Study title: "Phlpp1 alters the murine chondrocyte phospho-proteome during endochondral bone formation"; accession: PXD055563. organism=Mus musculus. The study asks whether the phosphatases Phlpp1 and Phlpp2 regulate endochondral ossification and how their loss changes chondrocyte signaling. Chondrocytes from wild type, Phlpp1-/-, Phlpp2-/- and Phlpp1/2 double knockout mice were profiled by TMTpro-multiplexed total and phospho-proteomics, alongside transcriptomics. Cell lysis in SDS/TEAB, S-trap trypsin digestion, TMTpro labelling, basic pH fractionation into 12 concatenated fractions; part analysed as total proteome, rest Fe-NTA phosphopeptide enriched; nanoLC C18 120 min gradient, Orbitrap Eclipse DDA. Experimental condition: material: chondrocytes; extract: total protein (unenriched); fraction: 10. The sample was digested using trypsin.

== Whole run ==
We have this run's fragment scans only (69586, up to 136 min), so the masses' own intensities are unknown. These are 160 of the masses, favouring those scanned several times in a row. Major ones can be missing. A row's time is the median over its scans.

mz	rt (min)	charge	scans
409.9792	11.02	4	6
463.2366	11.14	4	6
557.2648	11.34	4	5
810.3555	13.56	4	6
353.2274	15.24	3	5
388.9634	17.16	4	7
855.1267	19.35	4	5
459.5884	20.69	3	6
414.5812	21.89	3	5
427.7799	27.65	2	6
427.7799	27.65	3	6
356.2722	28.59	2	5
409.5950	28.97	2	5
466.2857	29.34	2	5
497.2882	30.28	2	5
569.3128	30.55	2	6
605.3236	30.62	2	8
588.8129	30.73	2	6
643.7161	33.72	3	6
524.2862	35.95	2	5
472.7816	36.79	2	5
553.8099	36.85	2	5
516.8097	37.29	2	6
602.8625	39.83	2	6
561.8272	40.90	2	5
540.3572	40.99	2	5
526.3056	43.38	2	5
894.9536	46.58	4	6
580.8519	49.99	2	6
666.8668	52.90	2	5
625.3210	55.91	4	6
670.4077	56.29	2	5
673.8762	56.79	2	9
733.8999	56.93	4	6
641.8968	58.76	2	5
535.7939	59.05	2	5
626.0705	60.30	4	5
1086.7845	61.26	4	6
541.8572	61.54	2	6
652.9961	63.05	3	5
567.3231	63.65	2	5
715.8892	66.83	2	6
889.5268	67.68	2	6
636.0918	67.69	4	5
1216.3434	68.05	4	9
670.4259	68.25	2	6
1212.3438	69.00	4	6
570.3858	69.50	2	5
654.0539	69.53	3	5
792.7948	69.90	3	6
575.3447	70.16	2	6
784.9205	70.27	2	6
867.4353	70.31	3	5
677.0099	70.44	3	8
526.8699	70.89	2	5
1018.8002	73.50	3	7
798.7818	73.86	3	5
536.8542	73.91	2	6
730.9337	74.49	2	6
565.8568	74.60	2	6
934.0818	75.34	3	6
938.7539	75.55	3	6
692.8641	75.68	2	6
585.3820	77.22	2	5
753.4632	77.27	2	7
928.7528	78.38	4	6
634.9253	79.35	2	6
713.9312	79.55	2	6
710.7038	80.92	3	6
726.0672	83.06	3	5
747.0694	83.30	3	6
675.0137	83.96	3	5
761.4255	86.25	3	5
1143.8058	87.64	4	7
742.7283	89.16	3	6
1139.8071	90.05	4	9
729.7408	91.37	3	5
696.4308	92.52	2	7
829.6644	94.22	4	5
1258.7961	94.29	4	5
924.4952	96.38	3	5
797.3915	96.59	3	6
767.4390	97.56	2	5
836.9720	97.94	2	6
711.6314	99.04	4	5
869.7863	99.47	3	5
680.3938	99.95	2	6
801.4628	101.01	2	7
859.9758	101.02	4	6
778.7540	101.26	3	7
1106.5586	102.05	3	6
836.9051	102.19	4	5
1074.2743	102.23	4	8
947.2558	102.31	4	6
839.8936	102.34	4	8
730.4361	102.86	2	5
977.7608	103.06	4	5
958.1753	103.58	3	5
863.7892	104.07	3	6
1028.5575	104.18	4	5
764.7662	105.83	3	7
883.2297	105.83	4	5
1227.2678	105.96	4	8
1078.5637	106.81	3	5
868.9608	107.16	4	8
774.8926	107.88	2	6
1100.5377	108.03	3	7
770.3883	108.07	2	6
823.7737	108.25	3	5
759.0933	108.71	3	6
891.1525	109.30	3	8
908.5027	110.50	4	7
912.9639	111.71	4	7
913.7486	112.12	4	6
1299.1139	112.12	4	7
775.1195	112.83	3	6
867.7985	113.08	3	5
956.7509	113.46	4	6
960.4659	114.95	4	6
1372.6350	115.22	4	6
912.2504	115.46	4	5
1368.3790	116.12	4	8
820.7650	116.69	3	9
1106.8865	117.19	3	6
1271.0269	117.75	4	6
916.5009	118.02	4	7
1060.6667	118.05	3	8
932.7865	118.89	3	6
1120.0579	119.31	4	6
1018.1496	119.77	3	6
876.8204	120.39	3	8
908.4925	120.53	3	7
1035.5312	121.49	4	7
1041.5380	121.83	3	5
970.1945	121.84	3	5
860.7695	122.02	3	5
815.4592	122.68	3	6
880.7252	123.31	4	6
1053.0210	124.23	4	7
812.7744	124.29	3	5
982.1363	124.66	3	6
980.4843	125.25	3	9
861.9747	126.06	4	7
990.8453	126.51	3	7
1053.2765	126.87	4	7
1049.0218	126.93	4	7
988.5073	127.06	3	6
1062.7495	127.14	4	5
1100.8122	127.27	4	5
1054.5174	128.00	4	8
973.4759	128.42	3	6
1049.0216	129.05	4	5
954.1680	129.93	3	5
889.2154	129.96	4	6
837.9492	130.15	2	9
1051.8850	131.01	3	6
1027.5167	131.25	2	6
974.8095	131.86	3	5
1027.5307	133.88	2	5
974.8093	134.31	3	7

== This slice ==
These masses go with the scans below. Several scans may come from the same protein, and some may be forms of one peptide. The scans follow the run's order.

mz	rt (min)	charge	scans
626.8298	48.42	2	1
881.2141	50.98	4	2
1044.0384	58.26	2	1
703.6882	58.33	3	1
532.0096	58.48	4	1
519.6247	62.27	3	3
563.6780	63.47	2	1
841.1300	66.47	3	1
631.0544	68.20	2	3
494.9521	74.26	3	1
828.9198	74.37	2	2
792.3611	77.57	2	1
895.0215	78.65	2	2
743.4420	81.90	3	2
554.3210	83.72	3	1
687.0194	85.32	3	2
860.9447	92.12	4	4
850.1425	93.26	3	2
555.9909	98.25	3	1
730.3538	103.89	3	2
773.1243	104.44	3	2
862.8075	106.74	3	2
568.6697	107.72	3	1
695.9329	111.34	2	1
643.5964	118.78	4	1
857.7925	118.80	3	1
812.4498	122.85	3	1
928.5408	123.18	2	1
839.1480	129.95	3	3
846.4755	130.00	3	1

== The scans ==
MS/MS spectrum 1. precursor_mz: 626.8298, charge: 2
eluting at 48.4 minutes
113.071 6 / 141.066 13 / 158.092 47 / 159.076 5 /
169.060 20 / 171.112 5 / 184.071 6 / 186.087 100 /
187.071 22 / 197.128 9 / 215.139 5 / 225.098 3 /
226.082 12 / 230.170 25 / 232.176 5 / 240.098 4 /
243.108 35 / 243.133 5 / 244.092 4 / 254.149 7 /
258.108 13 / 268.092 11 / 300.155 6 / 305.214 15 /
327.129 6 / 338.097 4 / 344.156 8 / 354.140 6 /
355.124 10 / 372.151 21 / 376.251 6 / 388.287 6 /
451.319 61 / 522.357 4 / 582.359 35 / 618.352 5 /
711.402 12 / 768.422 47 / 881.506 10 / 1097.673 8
Interpretation: NAGEIGEMK(+304.21) (prob. 0.99)
Annotated peaks: {"y1": 451.319, "y2": 582.359, "y3": 711.402, "y4": 768.422, "y5": 881.506, "b2": 186.087, "b3": 243.108, "b4": 372.151, "b2-NH3": 169.060, "b3-H2O": 225.098, "b3-NH3": 226.082, "b4-H2O": 354.140, "b4-NH3": 355.124, "a2": 158.092, "a4": 344.156, "internal-GE-CO": 159.076, "internal-IG": 171.112, "internal-GE": 187.071, "internal-EI-CO": 215.139, "internal-AGE-H2O": 240.098, "internal-EI": 243.133, "internal-AGE": 258.108, "internal-GEI": 300.155, "intact tag": 305.214}

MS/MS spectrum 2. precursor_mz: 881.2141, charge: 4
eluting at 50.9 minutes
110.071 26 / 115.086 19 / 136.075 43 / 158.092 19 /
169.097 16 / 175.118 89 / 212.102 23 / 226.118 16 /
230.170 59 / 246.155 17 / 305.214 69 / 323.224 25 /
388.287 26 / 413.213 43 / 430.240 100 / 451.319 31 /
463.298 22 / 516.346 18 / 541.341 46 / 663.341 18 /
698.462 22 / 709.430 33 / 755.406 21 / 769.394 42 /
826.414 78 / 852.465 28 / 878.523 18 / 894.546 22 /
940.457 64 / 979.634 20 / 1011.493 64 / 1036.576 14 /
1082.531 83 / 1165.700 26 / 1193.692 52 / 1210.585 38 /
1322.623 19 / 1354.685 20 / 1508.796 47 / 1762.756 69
Interpretation: (+304.21)-PRPAPAIGEAEDK(+304.21)ENQQAANGPNQPSAR (prob. 0.90)
Annotated peaks: {"y1": 175.118, "y2": 246.155, "y4": 430.240, "y7": 769.394, "y8": 826.414, "y9": 940.457, "y10": 1011.493, "y11": 1082.531, "y12": 1210.585, "b6": 894.546, "b9": 1193.692, "b12": 1508.796, "y1-NH3": 158.092, "y4-NH3": 413.213, "b2-NH3": 541.341, "b4-NH3": 709.430, "a9": 1165.700, "internal-PA": 169.097, "internal-PN": 212.102, "internal-QP": 226.118, "intact tag": 305.214}

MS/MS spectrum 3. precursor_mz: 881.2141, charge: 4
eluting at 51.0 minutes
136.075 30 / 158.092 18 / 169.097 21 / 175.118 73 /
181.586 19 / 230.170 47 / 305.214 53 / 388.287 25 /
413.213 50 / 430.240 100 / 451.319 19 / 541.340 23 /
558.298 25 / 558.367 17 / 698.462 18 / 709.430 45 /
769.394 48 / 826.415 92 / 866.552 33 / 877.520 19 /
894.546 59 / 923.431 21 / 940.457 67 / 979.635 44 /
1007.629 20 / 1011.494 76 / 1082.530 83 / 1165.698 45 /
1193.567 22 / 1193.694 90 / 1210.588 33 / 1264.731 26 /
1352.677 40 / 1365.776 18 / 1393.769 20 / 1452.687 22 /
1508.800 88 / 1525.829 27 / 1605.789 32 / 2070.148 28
Same precursor as scan 2 and at about the same time. The peaks in common include that scan's y1, y4, y7, y8, y9, y10, y11 and y12.
Interpretation: (+304.21)-PRPAPAIGEAEDK(+304.21)ENQQAANGPNQPSAR (prob. 0.85) or (+304.21)-RPPAPAIGEAEDK(+304.21)ENQQAANGPNQPSAR (prob. 0.10)
Two adjacent residues could be the other way round.
Annotated peaks (top candidate): {"y1": 175.118, "y4": 430.240, "y5": 558.298, "y7": 769.394, "y8": 826.415, "y9": 940.457, "y10": 1011.494, "y11": 1082.530, "y12": 1210.588, "y14": 1452.687, "b2": 558.367, "b6": 894.546, "b7": 1007.629, "b9": 1193.694, "b10": 1264.731, "b11": 1393.769, "b12": 1508.800, "b14": 2070.148, "y1-NH3": 158.092, "y4-NH3": 413.213, "y9-NH3": 923.431, "y12-NH3": 1193.567, "b2-NH3": 541.340, "b4-NH3": 709.430, "b6-NH3": 877.520, "a6": 866.552, "a7": 979.635, "a9": 1165.698, "a11": 1365.776, "internal-PA": 169.097, "intact tag": 305.214}

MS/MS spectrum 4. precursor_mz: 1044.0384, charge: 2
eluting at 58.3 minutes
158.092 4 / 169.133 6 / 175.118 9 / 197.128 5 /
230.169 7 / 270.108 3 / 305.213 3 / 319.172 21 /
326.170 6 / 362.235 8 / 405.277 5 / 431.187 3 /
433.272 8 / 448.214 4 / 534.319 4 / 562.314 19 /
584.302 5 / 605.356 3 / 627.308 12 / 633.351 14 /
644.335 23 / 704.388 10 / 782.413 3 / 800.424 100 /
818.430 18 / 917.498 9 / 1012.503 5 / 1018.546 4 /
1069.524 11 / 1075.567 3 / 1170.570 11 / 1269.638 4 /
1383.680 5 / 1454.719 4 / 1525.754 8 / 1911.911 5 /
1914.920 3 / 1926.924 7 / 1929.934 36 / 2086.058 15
Interpretation: (+304.21)-GAEAANVTGPDGVPVEGSR (prob. 0.99)
Annotated peaks: {"y1": 175.118, "y3": 319.172, "y4": 448.214, "y6": 644.335, "y8": 800.424, "y10": 1012.503, "y11": 1069.524, "y12": 1170.570, "y13": 1269.638, "y14": 1383.680, "y15": 1454.719, "y16": 1525.754, "b1": 362.235, "b2": 433.272, "b3": 562.314, "b4": 633.351, "b5": 704.388, "b6": 818.430, "b7": 917.498, "b8": 1018.546, "b9": 1075.567, "y1-NH3": 158.092, "y4-NH3": 431.187, "y6-NH3": 627.308, "y8-H2O": 782.413, "a2": 405.277, "a3": 534.319, "a4": 605.356, "internal-VP-CO": 169.133, "internal-VP": 197.128, "internal-GPD": 270.108, "internal-PVE": 326.170, "intact tag": 305.213}

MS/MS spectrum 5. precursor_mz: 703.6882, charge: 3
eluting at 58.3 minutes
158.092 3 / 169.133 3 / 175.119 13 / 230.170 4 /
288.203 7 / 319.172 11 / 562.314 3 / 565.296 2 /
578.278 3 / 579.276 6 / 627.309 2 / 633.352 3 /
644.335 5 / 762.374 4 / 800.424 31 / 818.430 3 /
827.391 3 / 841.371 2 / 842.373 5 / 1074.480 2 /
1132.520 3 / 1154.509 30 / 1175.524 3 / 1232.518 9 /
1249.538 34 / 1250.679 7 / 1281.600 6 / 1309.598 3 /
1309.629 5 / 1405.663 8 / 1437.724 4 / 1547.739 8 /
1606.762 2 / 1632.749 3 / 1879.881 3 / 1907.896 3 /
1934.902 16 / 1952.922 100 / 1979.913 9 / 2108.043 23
Interpretation: (+304.21)-GAEAANVTGPDGVPVEGSR and a sodium ion in place of a proton (+21.982 Da), position not fixed by the fragments (prob. 0.40) or something else (prob. 0.60)
Annotated peaks: {"y1": 175.119, "y3": 319.172, "y6": 644.335, "y8": 800.424, "y14": 1405.663, "y16": 1547.739, "b3": 562.314, "b4": 633.352, "b6": 818.430, "b11": 1309.629, "y1-NH3": 158.092, "y6-NH3": 627.309, "y11-NH3": 1074.480, "y12-NH3": 1175.524}

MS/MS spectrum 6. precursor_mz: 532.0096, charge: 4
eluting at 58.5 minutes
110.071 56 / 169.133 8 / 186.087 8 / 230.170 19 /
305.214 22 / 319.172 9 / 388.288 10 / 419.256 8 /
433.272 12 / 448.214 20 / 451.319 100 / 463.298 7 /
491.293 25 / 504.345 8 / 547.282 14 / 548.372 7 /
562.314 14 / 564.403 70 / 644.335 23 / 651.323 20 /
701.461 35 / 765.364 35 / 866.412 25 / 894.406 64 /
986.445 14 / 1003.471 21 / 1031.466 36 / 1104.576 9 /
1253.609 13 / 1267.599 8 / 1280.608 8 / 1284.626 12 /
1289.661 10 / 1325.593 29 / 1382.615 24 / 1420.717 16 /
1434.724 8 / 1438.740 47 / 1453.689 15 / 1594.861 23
Interpretation: (+304.21)-GAEAANVTGPDGVPVEGSR with a calcium ion in place of two protons (+37.947 Da) (unlocalised) (prob. 0.40) or something else (prob. 0.60)
Annotated peaks: {"y3": 319.172, "y4": 448.214, "y5": 547.282, "y6": 644.335, "b2": 433.272, "b3": 562.314, "b11": 1325.593, "b12": 1382.615, "intact tag": 305.214}

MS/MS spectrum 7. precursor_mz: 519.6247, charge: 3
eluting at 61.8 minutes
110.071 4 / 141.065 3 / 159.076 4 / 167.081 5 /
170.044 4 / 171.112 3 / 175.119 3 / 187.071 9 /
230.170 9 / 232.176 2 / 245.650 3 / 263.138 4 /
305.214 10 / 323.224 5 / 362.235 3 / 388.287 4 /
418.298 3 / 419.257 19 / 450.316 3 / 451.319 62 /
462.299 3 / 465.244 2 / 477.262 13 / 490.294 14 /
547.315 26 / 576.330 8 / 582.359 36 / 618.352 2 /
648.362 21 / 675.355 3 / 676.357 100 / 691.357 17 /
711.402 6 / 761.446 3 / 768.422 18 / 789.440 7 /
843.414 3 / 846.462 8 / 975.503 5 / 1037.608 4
Against scan 1, the neutral mass is about 304.21 Da heavier. Recurring here: scan 1's y1, y2, y3 and y4. Shifted by that mass: that scan's b2 to 490.294, b3 to 547.315, b4 to 676.357.
Interpretation: (+304.21)-NAGEIGEMK(+304.21) (prob. 0.99)
Annotated peaks: {"y1": 451.319, "y2": 582.359, "y3": 711.402, "y4": 768.422, "b1": 419.257, "b2": 490.294, "b3": 547.315, "b4": 676.357, "b5": 789.440, "b6": 846.462, "b7": 975.503, "a2": 462.299, "a4": 648.362, "a5": 761.446, "internal-GE-CO": 159.076, "internal-IG": 171.112, "internal-GE": 187.071, "intact tag": 305.214}

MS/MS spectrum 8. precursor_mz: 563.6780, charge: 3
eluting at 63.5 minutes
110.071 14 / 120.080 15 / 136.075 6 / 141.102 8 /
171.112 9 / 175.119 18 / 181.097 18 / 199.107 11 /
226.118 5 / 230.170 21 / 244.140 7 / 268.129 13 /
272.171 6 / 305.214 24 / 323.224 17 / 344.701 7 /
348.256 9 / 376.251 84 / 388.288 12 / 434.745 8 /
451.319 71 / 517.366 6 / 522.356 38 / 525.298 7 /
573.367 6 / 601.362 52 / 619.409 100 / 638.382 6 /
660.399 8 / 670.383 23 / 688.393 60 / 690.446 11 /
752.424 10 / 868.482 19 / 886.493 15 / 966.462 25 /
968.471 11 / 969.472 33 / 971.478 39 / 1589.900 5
Interpretation: (+304.21)-APQSPTLAPAK(+304.21) (prob. 0.99)
Annotated peaks: {"y1": 451.319, "y2": 522.356, "y3": 619.409, "y4": 690.446, "b1": 376.251, "b3": 601.362, "b4": 688.393, "b6": 886.493, "b4-H2O": 670.383, "b6-H2O": 868.482, "a1": 348.256, "a3": 573.367, "a4": 660.399, "internal-PT-CO": 171.112, "internal-PT-H2O": 181.097, "internal-PT": 199.107, "internal-PQ": 226.118, "intact tag": 305.214}

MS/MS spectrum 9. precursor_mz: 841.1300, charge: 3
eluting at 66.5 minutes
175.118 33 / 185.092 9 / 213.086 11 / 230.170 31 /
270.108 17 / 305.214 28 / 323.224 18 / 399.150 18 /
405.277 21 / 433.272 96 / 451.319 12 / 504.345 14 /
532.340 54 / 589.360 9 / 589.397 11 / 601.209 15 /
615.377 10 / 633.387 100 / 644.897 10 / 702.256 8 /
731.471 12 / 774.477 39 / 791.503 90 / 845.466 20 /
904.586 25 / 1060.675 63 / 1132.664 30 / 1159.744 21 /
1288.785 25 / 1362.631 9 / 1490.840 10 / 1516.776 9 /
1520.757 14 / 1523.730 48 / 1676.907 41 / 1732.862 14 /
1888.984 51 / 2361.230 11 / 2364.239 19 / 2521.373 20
Interpretation: (+304.21)-QVTPDGESDEVGVIPSK(+304.21)R (prob. 0.99)
Annotated peaks: {"y1": 175.118, "y4": 791.503, "y5": 904.586, "y7": 1060.675, "y8": 1159.744, "y9": 1288.785, "y9++": 644.897, "y11": 1490.840, "y13": 1676.907, "y15": 1888.984, "b1": 433.272, "b2": 532.340, "b3": 633.387, "b5": 845.466, "b10": 1362.631, "y4-NH3": 774.477, "b3-H2O": 615.377, "a1": 405.277, "a2": 504.345, "precursor": 2521.373, "internal-PS": 185.092, "internal-PD": 213.086, "internal-PDG": 270.108, "internal-PDGE": 399.150, "internal-PDGESD": 601.209, "intact tag": 305.214}

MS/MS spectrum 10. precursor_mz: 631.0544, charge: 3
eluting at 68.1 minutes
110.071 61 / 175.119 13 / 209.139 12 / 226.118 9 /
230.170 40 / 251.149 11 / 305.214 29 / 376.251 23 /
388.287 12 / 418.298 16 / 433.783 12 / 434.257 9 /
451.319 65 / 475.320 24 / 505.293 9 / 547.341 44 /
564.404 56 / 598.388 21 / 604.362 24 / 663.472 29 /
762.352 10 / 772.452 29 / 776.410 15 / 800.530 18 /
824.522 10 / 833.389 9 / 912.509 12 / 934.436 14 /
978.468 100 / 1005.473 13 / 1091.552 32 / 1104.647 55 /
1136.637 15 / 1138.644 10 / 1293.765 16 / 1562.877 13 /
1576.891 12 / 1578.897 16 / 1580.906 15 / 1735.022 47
Interpretation: (+304.21)-EK(+304.21)ALENFK(+304.21) (prob. 0.90)
Annotated peaks: {"y1": 451.319, "y2": 598.388, "b1": 434.257, "b2++": 433.783, "b6": 1293.765, "intact tag": 305.214}

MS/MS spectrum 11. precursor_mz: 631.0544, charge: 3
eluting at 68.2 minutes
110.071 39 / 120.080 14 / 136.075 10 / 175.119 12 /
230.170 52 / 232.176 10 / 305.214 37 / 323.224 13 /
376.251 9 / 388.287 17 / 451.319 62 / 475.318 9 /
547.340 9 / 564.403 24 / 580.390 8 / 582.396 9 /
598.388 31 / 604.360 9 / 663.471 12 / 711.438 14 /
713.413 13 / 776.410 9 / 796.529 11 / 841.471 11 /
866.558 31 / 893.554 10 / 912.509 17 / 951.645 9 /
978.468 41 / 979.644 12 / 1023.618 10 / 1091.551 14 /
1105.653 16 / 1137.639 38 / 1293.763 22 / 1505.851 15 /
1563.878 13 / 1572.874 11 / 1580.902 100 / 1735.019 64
The same precursor as scan 10 and at about the same time. Recurring here: that scan's b6, y1 and y2.
Interpretation: (+304.21)-EK(+304.21)ALENFK(+304.21) (prob. 0.85) or (+304.21)-EK(+304.21)LAENFK(+304.21) (prob. 0.10)
Two adjacent residues could be the other way round.
Annotated peaks (top candidate): {"y1": 451.319, "y2": 598.388, "y4": 841.471, "b2": 866.558, "b6": 1293.763, "immonium F": 120.080, "intact tag": 305.214}

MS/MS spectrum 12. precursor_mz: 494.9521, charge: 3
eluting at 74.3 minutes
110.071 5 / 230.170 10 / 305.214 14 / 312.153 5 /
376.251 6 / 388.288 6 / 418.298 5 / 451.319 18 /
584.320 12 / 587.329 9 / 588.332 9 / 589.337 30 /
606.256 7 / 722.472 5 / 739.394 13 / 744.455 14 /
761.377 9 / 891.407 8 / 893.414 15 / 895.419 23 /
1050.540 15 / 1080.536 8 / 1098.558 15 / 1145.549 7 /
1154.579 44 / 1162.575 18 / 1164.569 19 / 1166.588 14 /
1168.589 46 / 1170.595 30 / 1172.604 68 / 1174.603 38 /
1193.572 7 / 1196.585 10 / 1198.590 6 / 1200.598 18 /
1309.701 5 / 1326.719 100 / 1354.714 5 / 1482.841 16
Interpretation: (+304.21)-ATFDAISK(+304.21) and a sodium ion in place of a proton (+21.982 Da), position not fixed by the fragments (prob. 0.40) or something else (prob. 0.60)
Annotated peaks: {"y1": 451.319, "y4": 722.472, "b1": 376.251, "b4": 761.377, "precursor": 1482.841, "intact tag": 305.214}

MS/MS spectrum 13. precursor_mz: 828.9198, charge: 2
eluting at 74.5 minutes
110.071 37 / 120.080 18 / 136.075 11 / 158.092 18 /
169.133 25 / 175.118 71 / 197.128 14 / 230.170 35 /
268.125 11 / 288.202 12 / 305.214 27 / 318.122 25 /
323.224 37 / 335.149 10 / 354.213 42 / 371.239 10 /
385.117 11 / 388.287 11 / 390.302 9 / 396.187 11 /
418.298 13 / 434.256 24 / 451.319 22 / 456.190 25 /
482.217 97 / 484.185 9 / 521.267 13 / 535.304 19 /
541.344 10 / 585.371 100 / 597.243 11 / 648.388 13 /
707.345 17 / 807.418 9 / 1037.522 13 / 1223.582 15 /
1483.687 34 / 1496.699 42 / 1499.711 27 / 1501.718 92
Interpretation: (+304.21)-ETLNQGLDFC(+57.02)R (prob. 0.99)
Annotated peaks: {"y1": 175.118, "y2": 335.149, "y3": 482.217, "y4": 597.243, "y10": 1223.582, "b1": 434.256, "b2": 535.304, "b3": 648.388, "y1-NH3": 158.092, "y2-NH3": 318.122, "immonium F": 120.080, "intact tag": 305.214}

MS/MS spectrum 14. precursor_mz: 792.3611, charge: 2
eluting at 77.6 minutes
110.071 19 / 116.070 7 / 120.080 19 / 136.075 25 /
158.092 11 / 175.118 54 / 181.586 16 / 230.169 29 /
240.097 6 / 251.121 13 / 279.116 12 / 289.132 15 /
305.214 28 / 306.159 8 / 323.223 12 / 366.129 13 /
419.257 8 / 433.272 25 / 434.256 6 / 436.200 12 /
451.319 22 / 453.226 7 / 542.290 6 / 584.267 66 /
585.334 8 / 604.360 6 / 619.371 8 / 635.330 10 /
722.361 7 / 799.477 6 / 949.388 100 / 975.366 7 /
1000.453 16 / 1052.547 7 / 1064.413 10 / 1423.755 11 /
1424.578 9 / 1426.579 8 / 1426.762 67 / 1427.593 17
Interpretation: (+304.21)-QSN(+0.98)SYDMFMR (prob. 0.99)
Annotated peaks: {"y1": 175.118, "y2": 306.159, "y3": 453.226, "y4": 584.267, "y7": 949.388, "y8": 1064.413, "b1": 433.272, "b3": 635.330, "b4": 722.361, "b6": 1000.453, "y1-NH3": 158.092, "y2-NH3": 289.132, "y3-NH3": 436.200, "internal-MF-CO": 251.121, "internal-MF": 279.116, "internal-N(+0.98)SY": 366.129, "immonium F": 120.080, "immonium Y": 136.075, "intact tag": 305.214}

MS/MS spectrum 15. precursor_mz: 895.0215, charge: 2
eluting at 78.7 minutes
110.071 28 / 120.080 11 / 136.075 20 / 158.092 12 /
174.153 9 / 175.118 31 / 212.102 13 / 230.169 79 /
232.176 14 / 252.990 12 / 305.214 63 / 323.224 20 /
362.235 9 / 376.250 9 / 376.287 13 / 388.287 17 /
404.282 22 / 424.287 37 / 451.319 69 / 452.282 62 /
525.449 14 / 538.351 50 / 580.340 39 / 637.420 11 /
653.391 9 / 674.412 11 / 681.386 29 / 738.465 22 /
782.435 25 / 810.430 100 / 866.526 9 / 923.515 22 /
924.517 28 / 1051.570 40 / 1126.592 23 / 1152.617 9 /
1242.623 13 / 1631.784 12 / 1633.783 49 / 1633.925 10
Interpretation: (+304.21)-FQTEIQTVSK(+304.21) (prob. 0.99)
Annotated peaks: {"y1": 451.319, "y2": 538.351, "y3": 637.420, "y4": 738.465, "y5": 866.526, "b1": 452.282, "b2": 580.340, "b3": 681.386, "b4": 810.430, "b5": 923.515, "b6": 1051.570, "b7": 1152.617, "a1": 424.287, "a3": 653.391, "a4": 782.435, "immonium F": 120.080, "intact tag": 305.214}

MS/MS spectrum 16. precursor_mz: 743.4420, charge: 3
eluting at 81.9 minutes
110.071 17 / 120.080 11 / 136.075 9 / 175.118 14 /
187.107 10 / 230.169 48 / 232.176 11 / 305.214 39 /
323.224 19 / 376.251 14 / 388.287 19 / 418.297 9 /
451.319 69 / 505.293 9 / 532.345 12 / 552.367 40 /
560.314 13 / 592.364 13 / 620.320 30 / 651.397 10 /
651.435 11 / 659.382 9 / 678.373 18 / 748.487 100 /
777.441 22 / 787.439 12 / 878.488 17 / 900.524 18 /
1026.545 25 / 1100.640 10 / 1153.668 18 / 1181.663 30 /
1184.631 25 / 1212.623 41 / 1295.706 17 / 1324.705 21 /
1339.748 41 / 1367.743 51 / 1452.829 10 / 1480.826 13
Interpretation: (+304.21)-AEDK(+304.21)EWIPVTK(+304.21) (prob. 0.99)
Annotated peaks: {"y1": 451.319, "y2": 552.367, "y3": 651.435, "y4": 748.487, "b1": 376.251, "b2": 505.293, "b3": 620.320, "b5": 1181.663, "b6": 1367.743, "b7": 1480.826, "a5": 1153.668, "a6": 1339.748, "a7": 1452.829, "intact tag": 305.214}
Probable co-eluting peptide: (+304.21)-STQGVTLTDLQEAEK(+304.21)/3 at m/z 743.41, with y3 651.397, b4 678.373, b5 777.441, b6 878.488

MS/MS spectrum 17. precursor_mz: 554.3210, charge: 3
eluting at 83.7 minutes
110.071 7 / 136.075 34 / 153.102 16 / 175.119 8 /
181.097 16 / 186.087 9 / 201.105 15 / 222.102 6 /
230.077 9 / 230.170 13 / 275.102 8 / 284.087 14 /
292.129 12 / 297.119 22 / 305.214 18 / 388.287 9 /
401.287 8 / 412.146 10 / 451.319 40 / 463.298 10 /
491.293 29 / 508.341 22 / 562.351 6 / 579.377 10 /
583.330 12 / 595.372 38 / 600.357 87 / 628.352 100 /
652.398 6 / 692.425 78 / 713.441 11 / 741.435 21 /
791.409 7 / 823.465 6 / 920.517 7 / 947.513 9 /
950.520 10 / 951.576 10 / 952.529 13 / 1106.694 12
Interpretation: (+304.21)-WHIPMPSGK(+304.21) (prob. 0.99)
Annotated peaks: {"y1": 451.319, "y2": 508.341, "y3": 595.372, "y4": 692.425, "y5": 823.465, "y6": 920.517, "b1": 491.293, "b2": 628.352, "b3": 741.435, "a1": 463.298, "a2": 600.357, "a3": 713.441, "immonium H": 110.071, "intact tag": 305.214}

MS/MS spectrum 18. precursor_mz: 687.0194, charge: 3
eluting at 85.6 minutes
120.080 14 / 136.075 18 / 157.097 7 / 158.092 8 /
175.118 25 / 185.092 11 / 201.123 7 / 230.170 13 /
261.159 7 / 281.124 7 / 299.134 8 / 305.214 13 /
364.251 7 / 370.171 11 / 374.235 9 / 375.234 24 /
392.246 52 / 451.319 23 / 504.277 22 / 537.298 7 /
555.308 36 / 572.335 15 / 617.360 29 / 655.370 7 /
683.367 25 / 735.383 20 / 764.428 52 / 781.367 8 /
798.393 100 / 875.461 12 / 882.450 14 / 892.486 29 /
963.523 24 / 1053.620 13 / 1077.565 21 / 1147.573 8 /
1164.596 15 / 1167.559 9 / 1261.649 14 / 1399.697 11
Interpretation: (+304.21)-SYQDPSNAQFLESIR (prob. 0.99)
Annotated peaks: {"y1": 175.118, "y3": 375.234, "y4": 504.277, "y5": 617.360, "y6": 764.428, "y7": 892.486, "y8": 963.523, "y9": 1077.565, "y10": 1164.596, "y11": 1261.649, "b1": 392.246, "b2": 555.308, "b3": 683.367, "b4": 798.393, "b8": 1167.559, "y1-NH3": 158.092, "y7-NH3": 875.461, "y10-NH3": 1147.573, "b2-H2O": 537.298, "b4-NH3": 781.367, "a1": 364.251, "a3": 655.370, "internal-PS-CO": 157.097, "internal-PS": 185.092, "internal-SI": 201.123, "internal-FL": 261.159, "internal-PSN-H2O": 281.124, "internal-PSN": 299.134, "internal-PSNA": 370.171, "immonium F": 120.080, "immonium Y": 136.075, "intact tag": 305.214}

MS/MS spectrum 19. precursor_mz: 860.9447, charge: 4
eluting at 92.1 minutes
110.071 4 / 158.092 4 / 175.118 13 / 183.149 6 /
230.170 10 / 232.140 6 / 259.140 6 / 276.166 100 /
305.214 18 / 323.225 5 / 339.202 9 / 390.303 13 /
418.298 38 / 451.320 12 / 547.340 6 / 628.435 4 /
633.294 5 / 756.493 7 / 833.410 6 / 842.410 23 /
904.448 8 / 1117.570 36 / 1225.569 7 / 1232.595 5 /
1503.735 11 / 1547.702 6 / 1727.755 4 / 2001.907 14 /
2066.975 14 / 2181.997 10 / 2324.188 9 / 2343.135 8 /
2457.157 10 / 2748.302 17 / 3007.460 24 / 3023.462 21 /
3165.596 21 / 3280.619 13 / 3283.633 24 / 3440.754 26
Interpretation: (+304.21)-LPLQLDDAIRPEVEGEEDGRATVNQDTR (prob. 0.90)
Annotated peaks: {"y1": 175.118, "y2": 276.166, "y5": 633.294, "y7": 833.410, "y8": 904.448, "y10": 1117.570, "y11": 1232.595, "y14": 1547.702, "y18": 2001.907, "y22": 2457.157, "y27": 3023.462, "b1": 418.298, "b3": 628.435, "b4": 756.493, "b18": 2324.188, "b26": 3165.596, "y1-NH3": 158.092, "y2-NH3": 259.140, "a1": 390.303, "precursor": 3440.754, "internal-PLQ": 339.202, "intact tag": 305.214}

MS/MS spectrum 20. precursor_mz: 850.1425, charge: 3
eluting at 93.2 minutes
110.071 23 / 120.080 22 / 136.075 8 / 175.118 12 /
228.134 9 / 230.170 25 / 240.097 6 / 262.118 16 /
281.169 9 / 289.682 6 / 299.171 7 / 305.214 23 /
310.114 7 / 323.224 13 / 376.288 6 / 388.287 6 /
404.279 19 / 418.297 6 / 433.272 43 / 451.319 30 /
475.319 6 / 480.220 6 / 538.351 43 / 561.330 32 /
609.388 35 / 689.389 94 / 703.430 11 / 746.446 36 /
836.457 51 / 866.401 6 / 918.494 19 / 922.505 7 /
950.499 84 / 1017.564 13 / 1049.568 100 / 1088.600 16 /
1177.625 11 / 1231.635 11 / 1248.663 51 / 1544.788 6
Interpretation: (+304.21)-QQQFNVQALVAVGDHASK(+304.21) (prob. 0.99)
Annotated peaks: {"y1": 451.319, "y2": 538.351, "y3": 609.388, "y4": 746.446, "y6": 918.494, "y7": 1017.564, "y8": 1088.600, "b1": 433.272, "b2": 561.330, "b3": 689.389, "b4": 836.457, "b5": 950.499, "b6": 1049.568, "b7": 1177.625, "b8": 1248.663, "b8-NH3": 1231.635, "a5": 922.505, "internal-VQ": 228.134, "internal-FN": 262.118, "internal-VQA": 299.171, "internal-GDH": 310.114, "immonium H": 110.071, "immonium F": 120.080, "intact tag": 305.214}

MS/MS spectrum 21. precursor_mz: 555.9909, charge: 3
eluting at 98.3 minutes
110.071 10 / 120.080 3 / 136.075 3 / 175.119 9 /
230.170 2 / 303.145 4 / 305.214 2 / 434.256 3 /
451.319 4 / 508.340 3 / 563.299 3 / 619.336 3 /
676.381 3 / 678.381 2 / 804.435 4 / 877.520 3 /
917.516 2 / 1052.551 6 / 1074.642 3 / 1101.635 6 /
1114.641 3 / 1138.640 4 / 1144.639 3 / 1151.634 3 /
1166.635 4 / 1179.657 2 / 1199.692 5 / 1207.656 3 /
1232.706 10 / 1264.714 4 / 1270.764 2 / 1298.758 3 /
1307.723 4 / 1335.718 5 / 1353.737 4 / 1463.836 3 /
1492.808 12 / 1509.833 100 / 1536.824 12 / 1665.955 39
Interpretation: no confident match

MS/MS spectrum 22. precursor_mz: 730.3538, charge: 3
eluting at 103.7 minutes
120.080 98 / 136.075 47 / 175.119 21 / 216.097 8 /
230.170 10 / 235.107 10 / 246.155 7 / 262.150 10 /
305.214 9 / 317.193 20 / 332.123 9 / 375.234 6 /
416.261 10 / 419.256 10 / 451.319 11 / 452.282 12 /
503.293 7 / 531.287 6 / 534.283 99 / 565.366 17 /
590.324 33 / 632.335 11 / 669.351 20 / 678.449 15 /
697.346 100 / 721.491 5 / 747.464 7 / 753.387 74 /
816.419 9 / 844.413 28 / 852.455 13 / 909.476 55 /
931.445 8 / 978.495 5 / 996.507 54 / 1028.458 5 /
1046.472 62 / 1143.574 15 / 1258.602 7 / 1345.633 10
Interpretation: none found

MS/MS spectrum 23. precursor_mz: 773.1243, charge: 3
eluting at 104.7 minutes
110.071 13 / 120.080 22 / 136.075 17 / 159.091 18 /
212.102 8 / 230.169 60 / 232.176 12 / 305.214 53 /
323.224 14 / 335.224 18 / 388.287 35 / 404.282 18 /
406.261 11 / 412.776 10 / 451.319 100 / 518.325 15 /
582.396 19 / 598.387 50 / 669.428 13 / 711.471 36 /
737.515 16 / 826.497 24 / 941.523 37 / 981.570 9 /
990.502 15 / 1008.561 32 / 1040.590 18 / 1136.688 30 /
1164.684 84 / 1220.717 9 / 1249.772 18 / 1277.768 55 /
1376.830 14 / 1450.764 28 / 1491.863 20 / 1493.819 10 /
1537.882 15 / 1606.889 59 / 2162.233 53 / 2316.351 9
Interpretation: (+304.21)-K(+304.21)SPNELVDDLFK(+304.21) (prob. 0.99)
Annotated peaks: {"y1": 451.319, "y2": 598.387, "y3": 711.471, "y4": 826.497, "y5": 941.523, "y6": 1040.590, "y10": 1493.819, "b1": 737.515, "b2++": 412.776, "b4++": 518.325, "b5": 1164.684, "b6": 1277.768, "b7": 1376.830, "b8": 1491.863, "b9": 1606.889, "a5": 1136.688, "a6": 1249.772, "internal-PN": 212.102, "immonium F": 120.080, "intact tag": 305.214}

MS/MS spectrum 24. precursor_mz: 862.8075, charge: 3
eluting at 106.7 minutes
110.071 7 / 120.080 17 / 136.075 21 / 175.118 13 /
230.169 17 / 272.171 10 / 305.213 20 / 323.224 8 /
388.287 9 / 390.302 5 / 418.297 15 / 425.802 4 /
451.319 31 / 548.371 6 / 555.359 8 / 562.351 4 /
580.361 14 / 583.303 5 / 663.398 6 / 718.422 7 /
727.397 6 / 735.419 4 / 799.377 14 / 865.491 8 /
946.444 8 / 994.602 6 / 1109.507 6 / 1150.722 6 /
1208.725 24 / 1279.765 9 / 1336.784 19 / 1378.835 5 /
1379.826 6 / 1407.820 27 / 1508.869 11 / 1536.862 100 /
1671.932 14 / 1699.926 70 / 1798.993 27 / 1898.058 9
Interpretation: (+304.21)-YDTDFYVLDK(+304.21)YPLAVR (prob. 0.99)
Annotated peaks: {"y1": 175.118, "y5": 555.359, "y6": 718.422, "y7": 1150.722, "y9": 1378.835, "b2": 583.303, "b4": 799.377, "b5": 946.444, "b6": 1109.507, "immonium F": 120.080, "immonium Y": 136.075, "intact tag": 305.213}

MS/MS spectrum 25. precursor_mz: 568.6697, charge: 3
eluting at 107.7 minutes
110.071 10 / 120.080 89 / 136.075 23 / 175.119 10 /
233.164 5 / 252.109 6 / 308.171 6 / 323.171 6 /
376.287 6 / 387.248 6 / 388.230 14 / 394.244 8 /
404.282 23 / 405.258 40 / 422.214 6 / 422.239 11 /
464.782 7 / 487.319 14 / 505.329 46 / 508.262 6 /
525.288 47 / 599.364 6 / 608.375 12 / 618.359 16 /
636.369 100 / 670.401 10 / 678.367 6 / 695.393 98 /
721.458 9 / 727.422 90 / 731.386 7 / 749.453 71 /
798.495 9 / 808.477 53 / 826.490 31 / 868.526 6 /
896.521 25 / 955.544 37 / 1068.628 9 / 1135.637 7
Interpretation: (+304.21)-VTMLFLGLHNVR (prob. 0.99)
Annotated peaks: {"y1": 175.119, "y3": 388.230, "y4": 525.288, "y6": 695.393, "y7": 808.477, "y8": 955.544, "y9": 1068.628, "b1": 404.282, "b2": 505.329, "b3": 636.369, "b4": 749.453, "b5": 896.521, "y4-NH3": 508.262, "y6-NH3": 678.367, "b2-H2O": 487.319, "b3-H2O": 618.359, "a1": 376.287, "a3": 608.375, "a4": 721.458, "a5": 868.526, "internal-HN": 252.109, "internal-GLH": 308.171, "internal-GLHN": 422.214, "immonium H": 110.071, "immonium F": 120.080}

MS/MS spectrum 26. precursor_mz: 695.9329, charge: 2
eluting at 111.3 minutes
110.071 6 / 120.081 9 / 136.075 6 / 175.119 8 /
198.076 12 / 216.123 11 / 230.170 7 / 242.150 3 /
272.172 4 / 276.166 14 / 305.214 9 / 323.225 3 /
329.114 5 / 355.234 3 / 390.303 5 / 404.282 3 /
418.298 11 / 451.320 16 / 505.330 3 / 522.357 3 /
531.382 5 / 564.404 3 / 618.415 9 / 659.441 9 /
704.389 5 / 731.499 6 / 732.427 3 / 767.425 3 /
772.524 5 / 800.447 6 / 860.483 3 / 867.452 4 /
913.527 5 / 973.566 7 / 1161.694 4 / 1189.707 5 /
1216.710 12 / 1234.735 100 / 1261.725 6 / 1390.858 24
Interpretation: (+304.21)-IIQLLTETR (prob. 0.99)
Annotated peaks: {"y1": 175.119, "y2": 276.166, "y6": 732.427, "y7": 860.483, "y8": 973.566, "b1": 418.298, "b2": 531.382, "b3": 659.441, "b4": 772.524, "a1": 390.303, "precursor": 1390.858, "intact tag": 305.214}

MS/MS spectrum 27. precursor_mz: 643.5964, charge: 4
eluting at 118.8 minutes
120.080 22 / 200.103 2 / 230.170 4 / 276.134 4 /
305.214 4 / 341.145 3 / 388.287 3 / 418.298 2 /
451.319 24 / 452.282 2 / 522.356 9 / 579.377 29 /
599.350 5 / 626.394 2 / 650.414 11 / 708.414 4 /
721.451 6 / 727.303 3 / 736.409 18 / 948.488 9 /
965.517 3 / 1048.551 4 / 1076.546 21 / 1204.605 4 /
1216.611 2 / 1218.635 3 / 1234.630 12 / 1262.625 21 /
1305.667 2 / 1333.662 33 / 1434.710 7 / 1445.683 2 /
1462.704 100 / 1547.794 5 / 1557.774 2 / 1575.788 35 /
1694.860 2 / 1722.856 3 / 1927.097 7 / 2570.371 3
Interpretation: (+304.21)-FFHPDQWAELFQAAGAK(+304.21) (prob. 0.99)
Annotated peaks: {"y1": 451.319, "y2": 522.356, "y3": 579.377, "y4": 650.414, "y5": 721.451, "b1": 452.282, "b2": 599.350, "b3": 736.409, "b5": 948.488, "b6": 1076.546, "b7": 1262.625, "b8": 1333.662, "b9": 1462.704, "b10": 1575.788, "b11": 1722.856, "b9-NH3": 1445.683, "b10-H2O": 1557.774, "a3": 708.414, "a6": 1048.551, "a7": 1234.630, "a8": 1305.667, "a9": 1434.710, "a10": 1547.794, "a11": 1694.860, "internal-QA": 200.103, "internal-FQ": 276.134, "internal-PDQ": 341.145, "internal-PDQWAE": 727.303, "immonium F": 120.080, "intact tag": 305.214}

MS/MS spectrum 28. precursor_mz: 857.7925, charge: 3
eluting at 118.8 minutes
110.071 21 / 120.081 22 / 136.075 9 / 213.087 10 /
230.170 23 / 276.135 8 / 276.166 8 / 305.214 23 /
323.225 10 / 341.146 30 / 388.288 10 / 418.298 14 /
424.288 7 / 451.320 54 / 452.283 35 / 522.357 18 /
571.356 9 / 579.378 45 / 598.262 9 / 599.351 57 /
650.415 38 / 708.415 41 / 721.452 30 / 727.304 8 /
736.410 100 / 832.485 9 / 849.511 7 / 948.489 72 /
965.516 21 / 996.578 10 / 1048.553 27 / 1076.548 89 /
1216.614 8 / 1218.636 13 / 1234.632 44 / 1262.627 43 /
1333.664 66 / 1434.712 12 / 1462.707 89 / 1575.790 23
Same neutral mass as scan 27, at another charge and at about the same time. Recurring here: scan 27's b8, b9, b10, y1, y2, y3, y4 and y5.
Interpretation: (+304.21)-FFHPDQWAELFQAAGAK(+304.21) (prob. 0.99)
Annotated peaks: {"y1": 451.320, "y2": 522.357, "y3": 579.378, "y4": 650.415, "y5": 721.452, "y6": 849.511, "y7": 996.578, "b1": 452.283, "b2": 599.351, "b3": 736.410, "b5": 948.489, "b6": 1076.548, "b7": 1262.627, "b8": 1333.664, "b9": 1462.707, "b10": 1575.790, "y6-NH3": 832.485, "a1": 424.288, "a2": 571.356, "a3": 708.415, "a6": 1048.553, "a7": 1234.632, "a9": 1434.712, "internal-PD": 213.087, "internal-FQ": 276.135, "internal-PDQ": 341.146, "internal-PDQWA": 598.262, "internal-PDQWAE": 727.304, "immonium H": 110.071, "immonium F": 120.081, "intact tag": 305.214}

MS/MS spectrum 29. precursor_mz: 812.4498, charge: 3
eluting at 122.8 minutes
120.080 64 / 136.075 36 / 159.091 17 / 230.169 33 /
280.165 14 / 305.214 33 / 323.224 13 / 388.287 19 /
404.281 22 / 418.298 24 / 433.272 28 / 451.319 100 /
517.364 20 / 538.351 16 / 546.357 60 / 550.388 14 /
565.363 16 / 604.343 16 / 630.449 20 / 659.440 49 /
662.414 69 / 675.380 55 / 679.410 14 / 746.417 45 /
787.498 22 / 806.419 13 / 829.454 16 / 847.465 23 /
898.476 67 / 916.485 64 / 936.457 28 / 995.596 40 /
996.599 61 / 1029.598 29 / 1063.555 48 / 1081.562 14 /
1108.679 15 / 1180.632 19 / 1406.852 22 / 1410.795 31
Interpretation: (+304.21)-PAMAATSFVLMTTFPNK(+304.21) (prob. 0.99)
Annotated peaks: {"y1": 451.319, "y2": 565.363, "y3": 662.414, "b3": 604.343, "b4": 675.380, "b5": 746.417, "b6": 847.465, "b8": 1081.562, "b9": 1180.632, "b6-H2O": 829.454, "b8-H2O": 1063.555, "immonium F": 120.080, "intact tag": 305.214}

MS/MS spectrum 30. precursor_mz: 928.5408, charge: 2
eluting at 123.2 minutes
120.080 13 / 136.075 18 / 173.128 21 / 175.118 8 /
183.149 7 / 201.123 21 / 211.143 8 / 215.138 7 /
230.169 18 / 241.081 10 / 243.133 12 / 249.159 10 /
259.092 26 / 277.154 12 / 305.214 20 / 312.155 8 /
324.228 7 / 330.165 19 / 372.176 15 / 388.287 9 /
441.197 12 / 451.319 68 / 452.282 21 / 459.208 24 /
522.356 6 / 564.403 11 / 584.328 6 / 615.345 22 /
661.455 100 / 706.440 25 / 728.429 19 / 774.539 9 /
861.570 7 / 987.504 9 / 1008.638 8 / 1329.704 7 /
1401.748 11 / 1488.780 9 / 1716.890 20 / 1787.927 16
Interpretation: SLEEIYLFSLPIK(+304.21) (prob. 0.99)
Annotated peaks: {"y1": 451.319, "y2": 564.403, "y3": 661.455, "y4": 774.539, "y5": 861.570, "y6": 1008.638, "b2": 201.123, "b3": 330.165, "b4": 459.208, "b3-H2O": 312.155, "b4-H2O": 441.197, "a2": 173.128, "internal-LP-CO": 183.149, "internal-LP": 211.143, "internal-LE-CO": 215.138, "internal-EE-H2O": 241.081, "internal-LE": 243.133, "internal-IY-CO": 249.159, "internal-EE": 259.092, "internal-IY": 277.154, "internal-LPI": 324.228, "internal-LEE": 372.176, "immonium F": 120.080, "immonium Y": 136.075, "intact tag": 305.214}

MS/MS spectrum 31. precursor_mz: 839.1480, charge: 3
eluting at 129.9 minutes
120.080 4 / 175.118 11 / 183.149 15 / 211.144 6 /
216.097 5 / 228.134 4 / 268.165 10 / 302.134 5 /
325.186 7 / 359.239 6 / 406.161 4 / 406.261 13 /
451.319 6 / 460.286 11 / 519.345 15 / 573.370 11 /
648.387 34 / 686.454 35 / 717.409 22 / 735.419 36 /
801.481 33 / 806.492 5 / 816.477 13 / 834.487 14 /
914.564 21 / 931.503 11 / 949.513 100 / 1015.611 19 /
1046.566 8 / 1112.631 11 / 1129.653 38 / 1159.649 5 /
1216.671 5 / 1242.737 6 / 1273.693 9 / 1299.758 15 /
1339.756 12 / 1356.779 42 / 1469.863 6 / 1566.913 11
Interpretation: (+304.21)-TLESVDPLGGLNTIDILTAIR (prob. 0.99)
Annotated peaks: {"y1": 175.118, "y3": 359.239, "y4": 460.286, "y5": 573.370, "y6": 686.454, "y7": 801.481, "y8": 914.564, "y9": 1015.611, "y10": 1129.653, "y11": 1242.737, "y12": 1299.758, "y13": 1356.779, "y14": 1469.863, "y15": 1566.913, "b1": 406.261, "b2": 519.345, "b3": 648.387, "b4": 735.419, "b5": 834.487, "b6": 949.513, "b7": 1046.566, "b8": 1159.649, "b9": 1216.671, "b10": 1273.693, "y10-NH3": 1112.631, "y13-NH3": 1339.756, "b4-H2O": 717.409, "b5-H2O": 816.477, "b6-H2O": 931.503, "a5": 806.492, "internal-PL-CO": 183.149, "internal-PL": 211.144, "internal-NT": 216.097, "internal-LN": 228.134, "internal-PLG": 268.165, "internal-SVD": 302.134, "internal-PLGG": 325.186}

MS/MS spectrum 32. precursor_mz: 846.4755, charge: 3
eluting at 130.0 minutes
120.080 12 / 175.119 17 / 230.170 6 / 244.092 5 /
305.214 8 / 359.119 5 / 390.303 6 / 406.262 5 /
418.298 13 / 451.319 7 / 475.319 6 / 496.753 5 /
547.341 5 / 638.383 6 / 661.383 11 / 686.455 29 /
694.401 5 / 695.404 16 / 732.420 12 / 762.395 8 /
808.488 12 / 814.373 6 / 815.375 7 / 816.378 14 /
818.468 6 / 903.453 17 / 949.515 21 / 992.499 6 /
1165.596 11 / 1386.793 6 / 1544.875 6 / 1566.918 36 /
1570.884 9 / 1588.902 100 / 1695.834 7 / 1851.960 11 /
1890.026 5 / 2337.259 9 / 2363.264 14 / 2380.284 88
Interpretation: unknown

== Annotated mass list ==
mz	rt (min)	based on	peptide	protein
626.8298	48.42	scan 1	NAGEIGEMK(+304.21)	a variant or close relative of Ybx3
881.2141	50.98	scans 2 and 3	(+304.21)-PRPAPAIGEAEDK(+304.21)ENQQAANGPNQPSAR	Ybx3
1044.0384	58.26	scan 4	(+304.21)-GAEAANVTGPDGVPVEGSR	Ybx3
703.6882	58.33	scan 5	(+304.21)-GAEAANVTGPDGVPVEGSR, carrying a sodium ion in place of a proton (+21.982 Da) at an undetermined site (only a guess)	Ybx3, if the peptide is right
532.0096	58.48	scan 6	(+304.21)-GAEAANVTGPDGVPVEGSR, carrying a calcium ion in place of two protons (+37.947 Da) at an undetermined site (only a guess)	Ybx3, if the peptide is right
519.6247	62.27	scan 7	(+304.21)-NAGEIGEMK(+304.21)	a variant or close relative of Ybx3
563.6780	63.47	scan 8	(+304.21)-APQSPTLAPAK(+304.21)	Cxadr
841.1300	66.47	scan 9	(+304.21)-QVTPDGESDEVGVIPSK(+304.21)R	Dlg1
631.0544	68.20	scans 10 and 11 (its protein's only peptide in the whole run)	(+304.21)-EK(+304.21)ALENFK(+304.21)	Ddx43 (rests on one peptide)
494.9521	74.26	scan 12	(+304.21)-ATFDAISK(+304.21) and a sodium ion in place of a proton (+21.982 Da), position not fixed by the fragments (only a guess)	Rps2, if the peptide is right
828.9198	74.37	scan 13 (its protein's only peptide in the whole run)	(+304.21)-ETLNQGLDFC(+57.02)R	Lss (rests on one peptide)
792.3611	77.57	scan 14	(+304.21)-QSN(+0.98)SYDMFMR	Dars1
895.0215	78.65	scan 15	(+304.21)-FQTEIQTVSK(+304.21)	Dars1
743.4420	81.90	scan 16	(+304.21)-AEDK(+304.21)EWIPVTK(+304.21)	Rps2
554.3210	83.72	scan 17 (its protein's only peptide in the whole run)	(+304.21)-WHIPMPSGK(+304.21)	Tmem87a (rests on one peptide)
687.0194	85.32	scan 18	(+304.21)-SYQDPSNAQFLESIR	Nsfl1c
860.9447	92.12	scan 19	(+304.21)-LPLQLDDAIRPEVEGEEDGRATVNQDTR	Dars1
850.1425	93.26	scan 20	(+304.21)-QQQFNVQALVAVGDHASK(+304.21)	Dars1
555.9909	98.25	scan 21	unassigned	-
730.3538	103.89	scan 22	unassigned	-
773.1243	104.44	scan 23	(+304.21)-K(+304.21)SPNELVDDLFK(+304.21)	Nsfl1c
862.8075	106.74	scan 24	(+304.21)-YDTDFYVLDK(+304.21)YPLAVR	Dars1
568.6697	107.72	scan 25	(+304.21)-VTMLFLGLHNVR	Dars1
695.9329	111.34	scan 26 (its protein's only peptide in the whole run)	(+304.21)-IIQLLTETR	Apba3 (rests on one peptide)
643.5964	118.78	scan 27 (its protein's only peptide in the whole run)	(+304.21)-FFHPDQWAELFQAAGAK(+304.21)	Fuca1 (rests on one peptide)
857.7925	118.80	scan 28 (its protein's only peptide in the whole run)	(+304.21)-FFHPDQWAELFQAAGAK(+304.21)	Fuca1 (rests on one peptide)
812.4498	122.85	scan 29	(+304.21)-PAMAATSFVLMTTFPNK(+304.21)	Nsfl1c
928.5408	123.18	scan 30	SLEEIYLFSLPIK(+304.21)	Rps2
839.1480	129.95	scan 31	(+304.21)-TLESVDPLGGLNTIDILTAIR	Dnm1l
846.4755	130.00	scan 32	unassigned	-

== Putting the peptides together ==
- Scans 1, 2, 3, 4 and 7: 3 peptides of Y-box-binding protein 3 (Ybx3, Q9JKB3) or of its close relatives. Scans 5 and 6 may belong here too.
- Scans 14, 15, 19, 20, 24 and 25: 6 peptides of Aspartate--tRNA ligase, cytoplasmic (Dars1, Q922B2). These scans cover residues 82-99, 152-179, 321-330, 384-399, 412-421 and 476-487 of its 501 residues.
- Scans 16 and 30: 2 peptides of Small ribosomal subunit protein uS5 (Rps2, P25444). These scans cover residues 55-65 and 77-89 of its 293 residues. Scan 12 may belong here too.
- Scans 18, 23 and 29: 3 peptides of NSFL1 cofactor p47 (Nsfl1c, Q9CZ44). These scans cover residues 113-124, 200-214 and 330-346 of its 370 residues.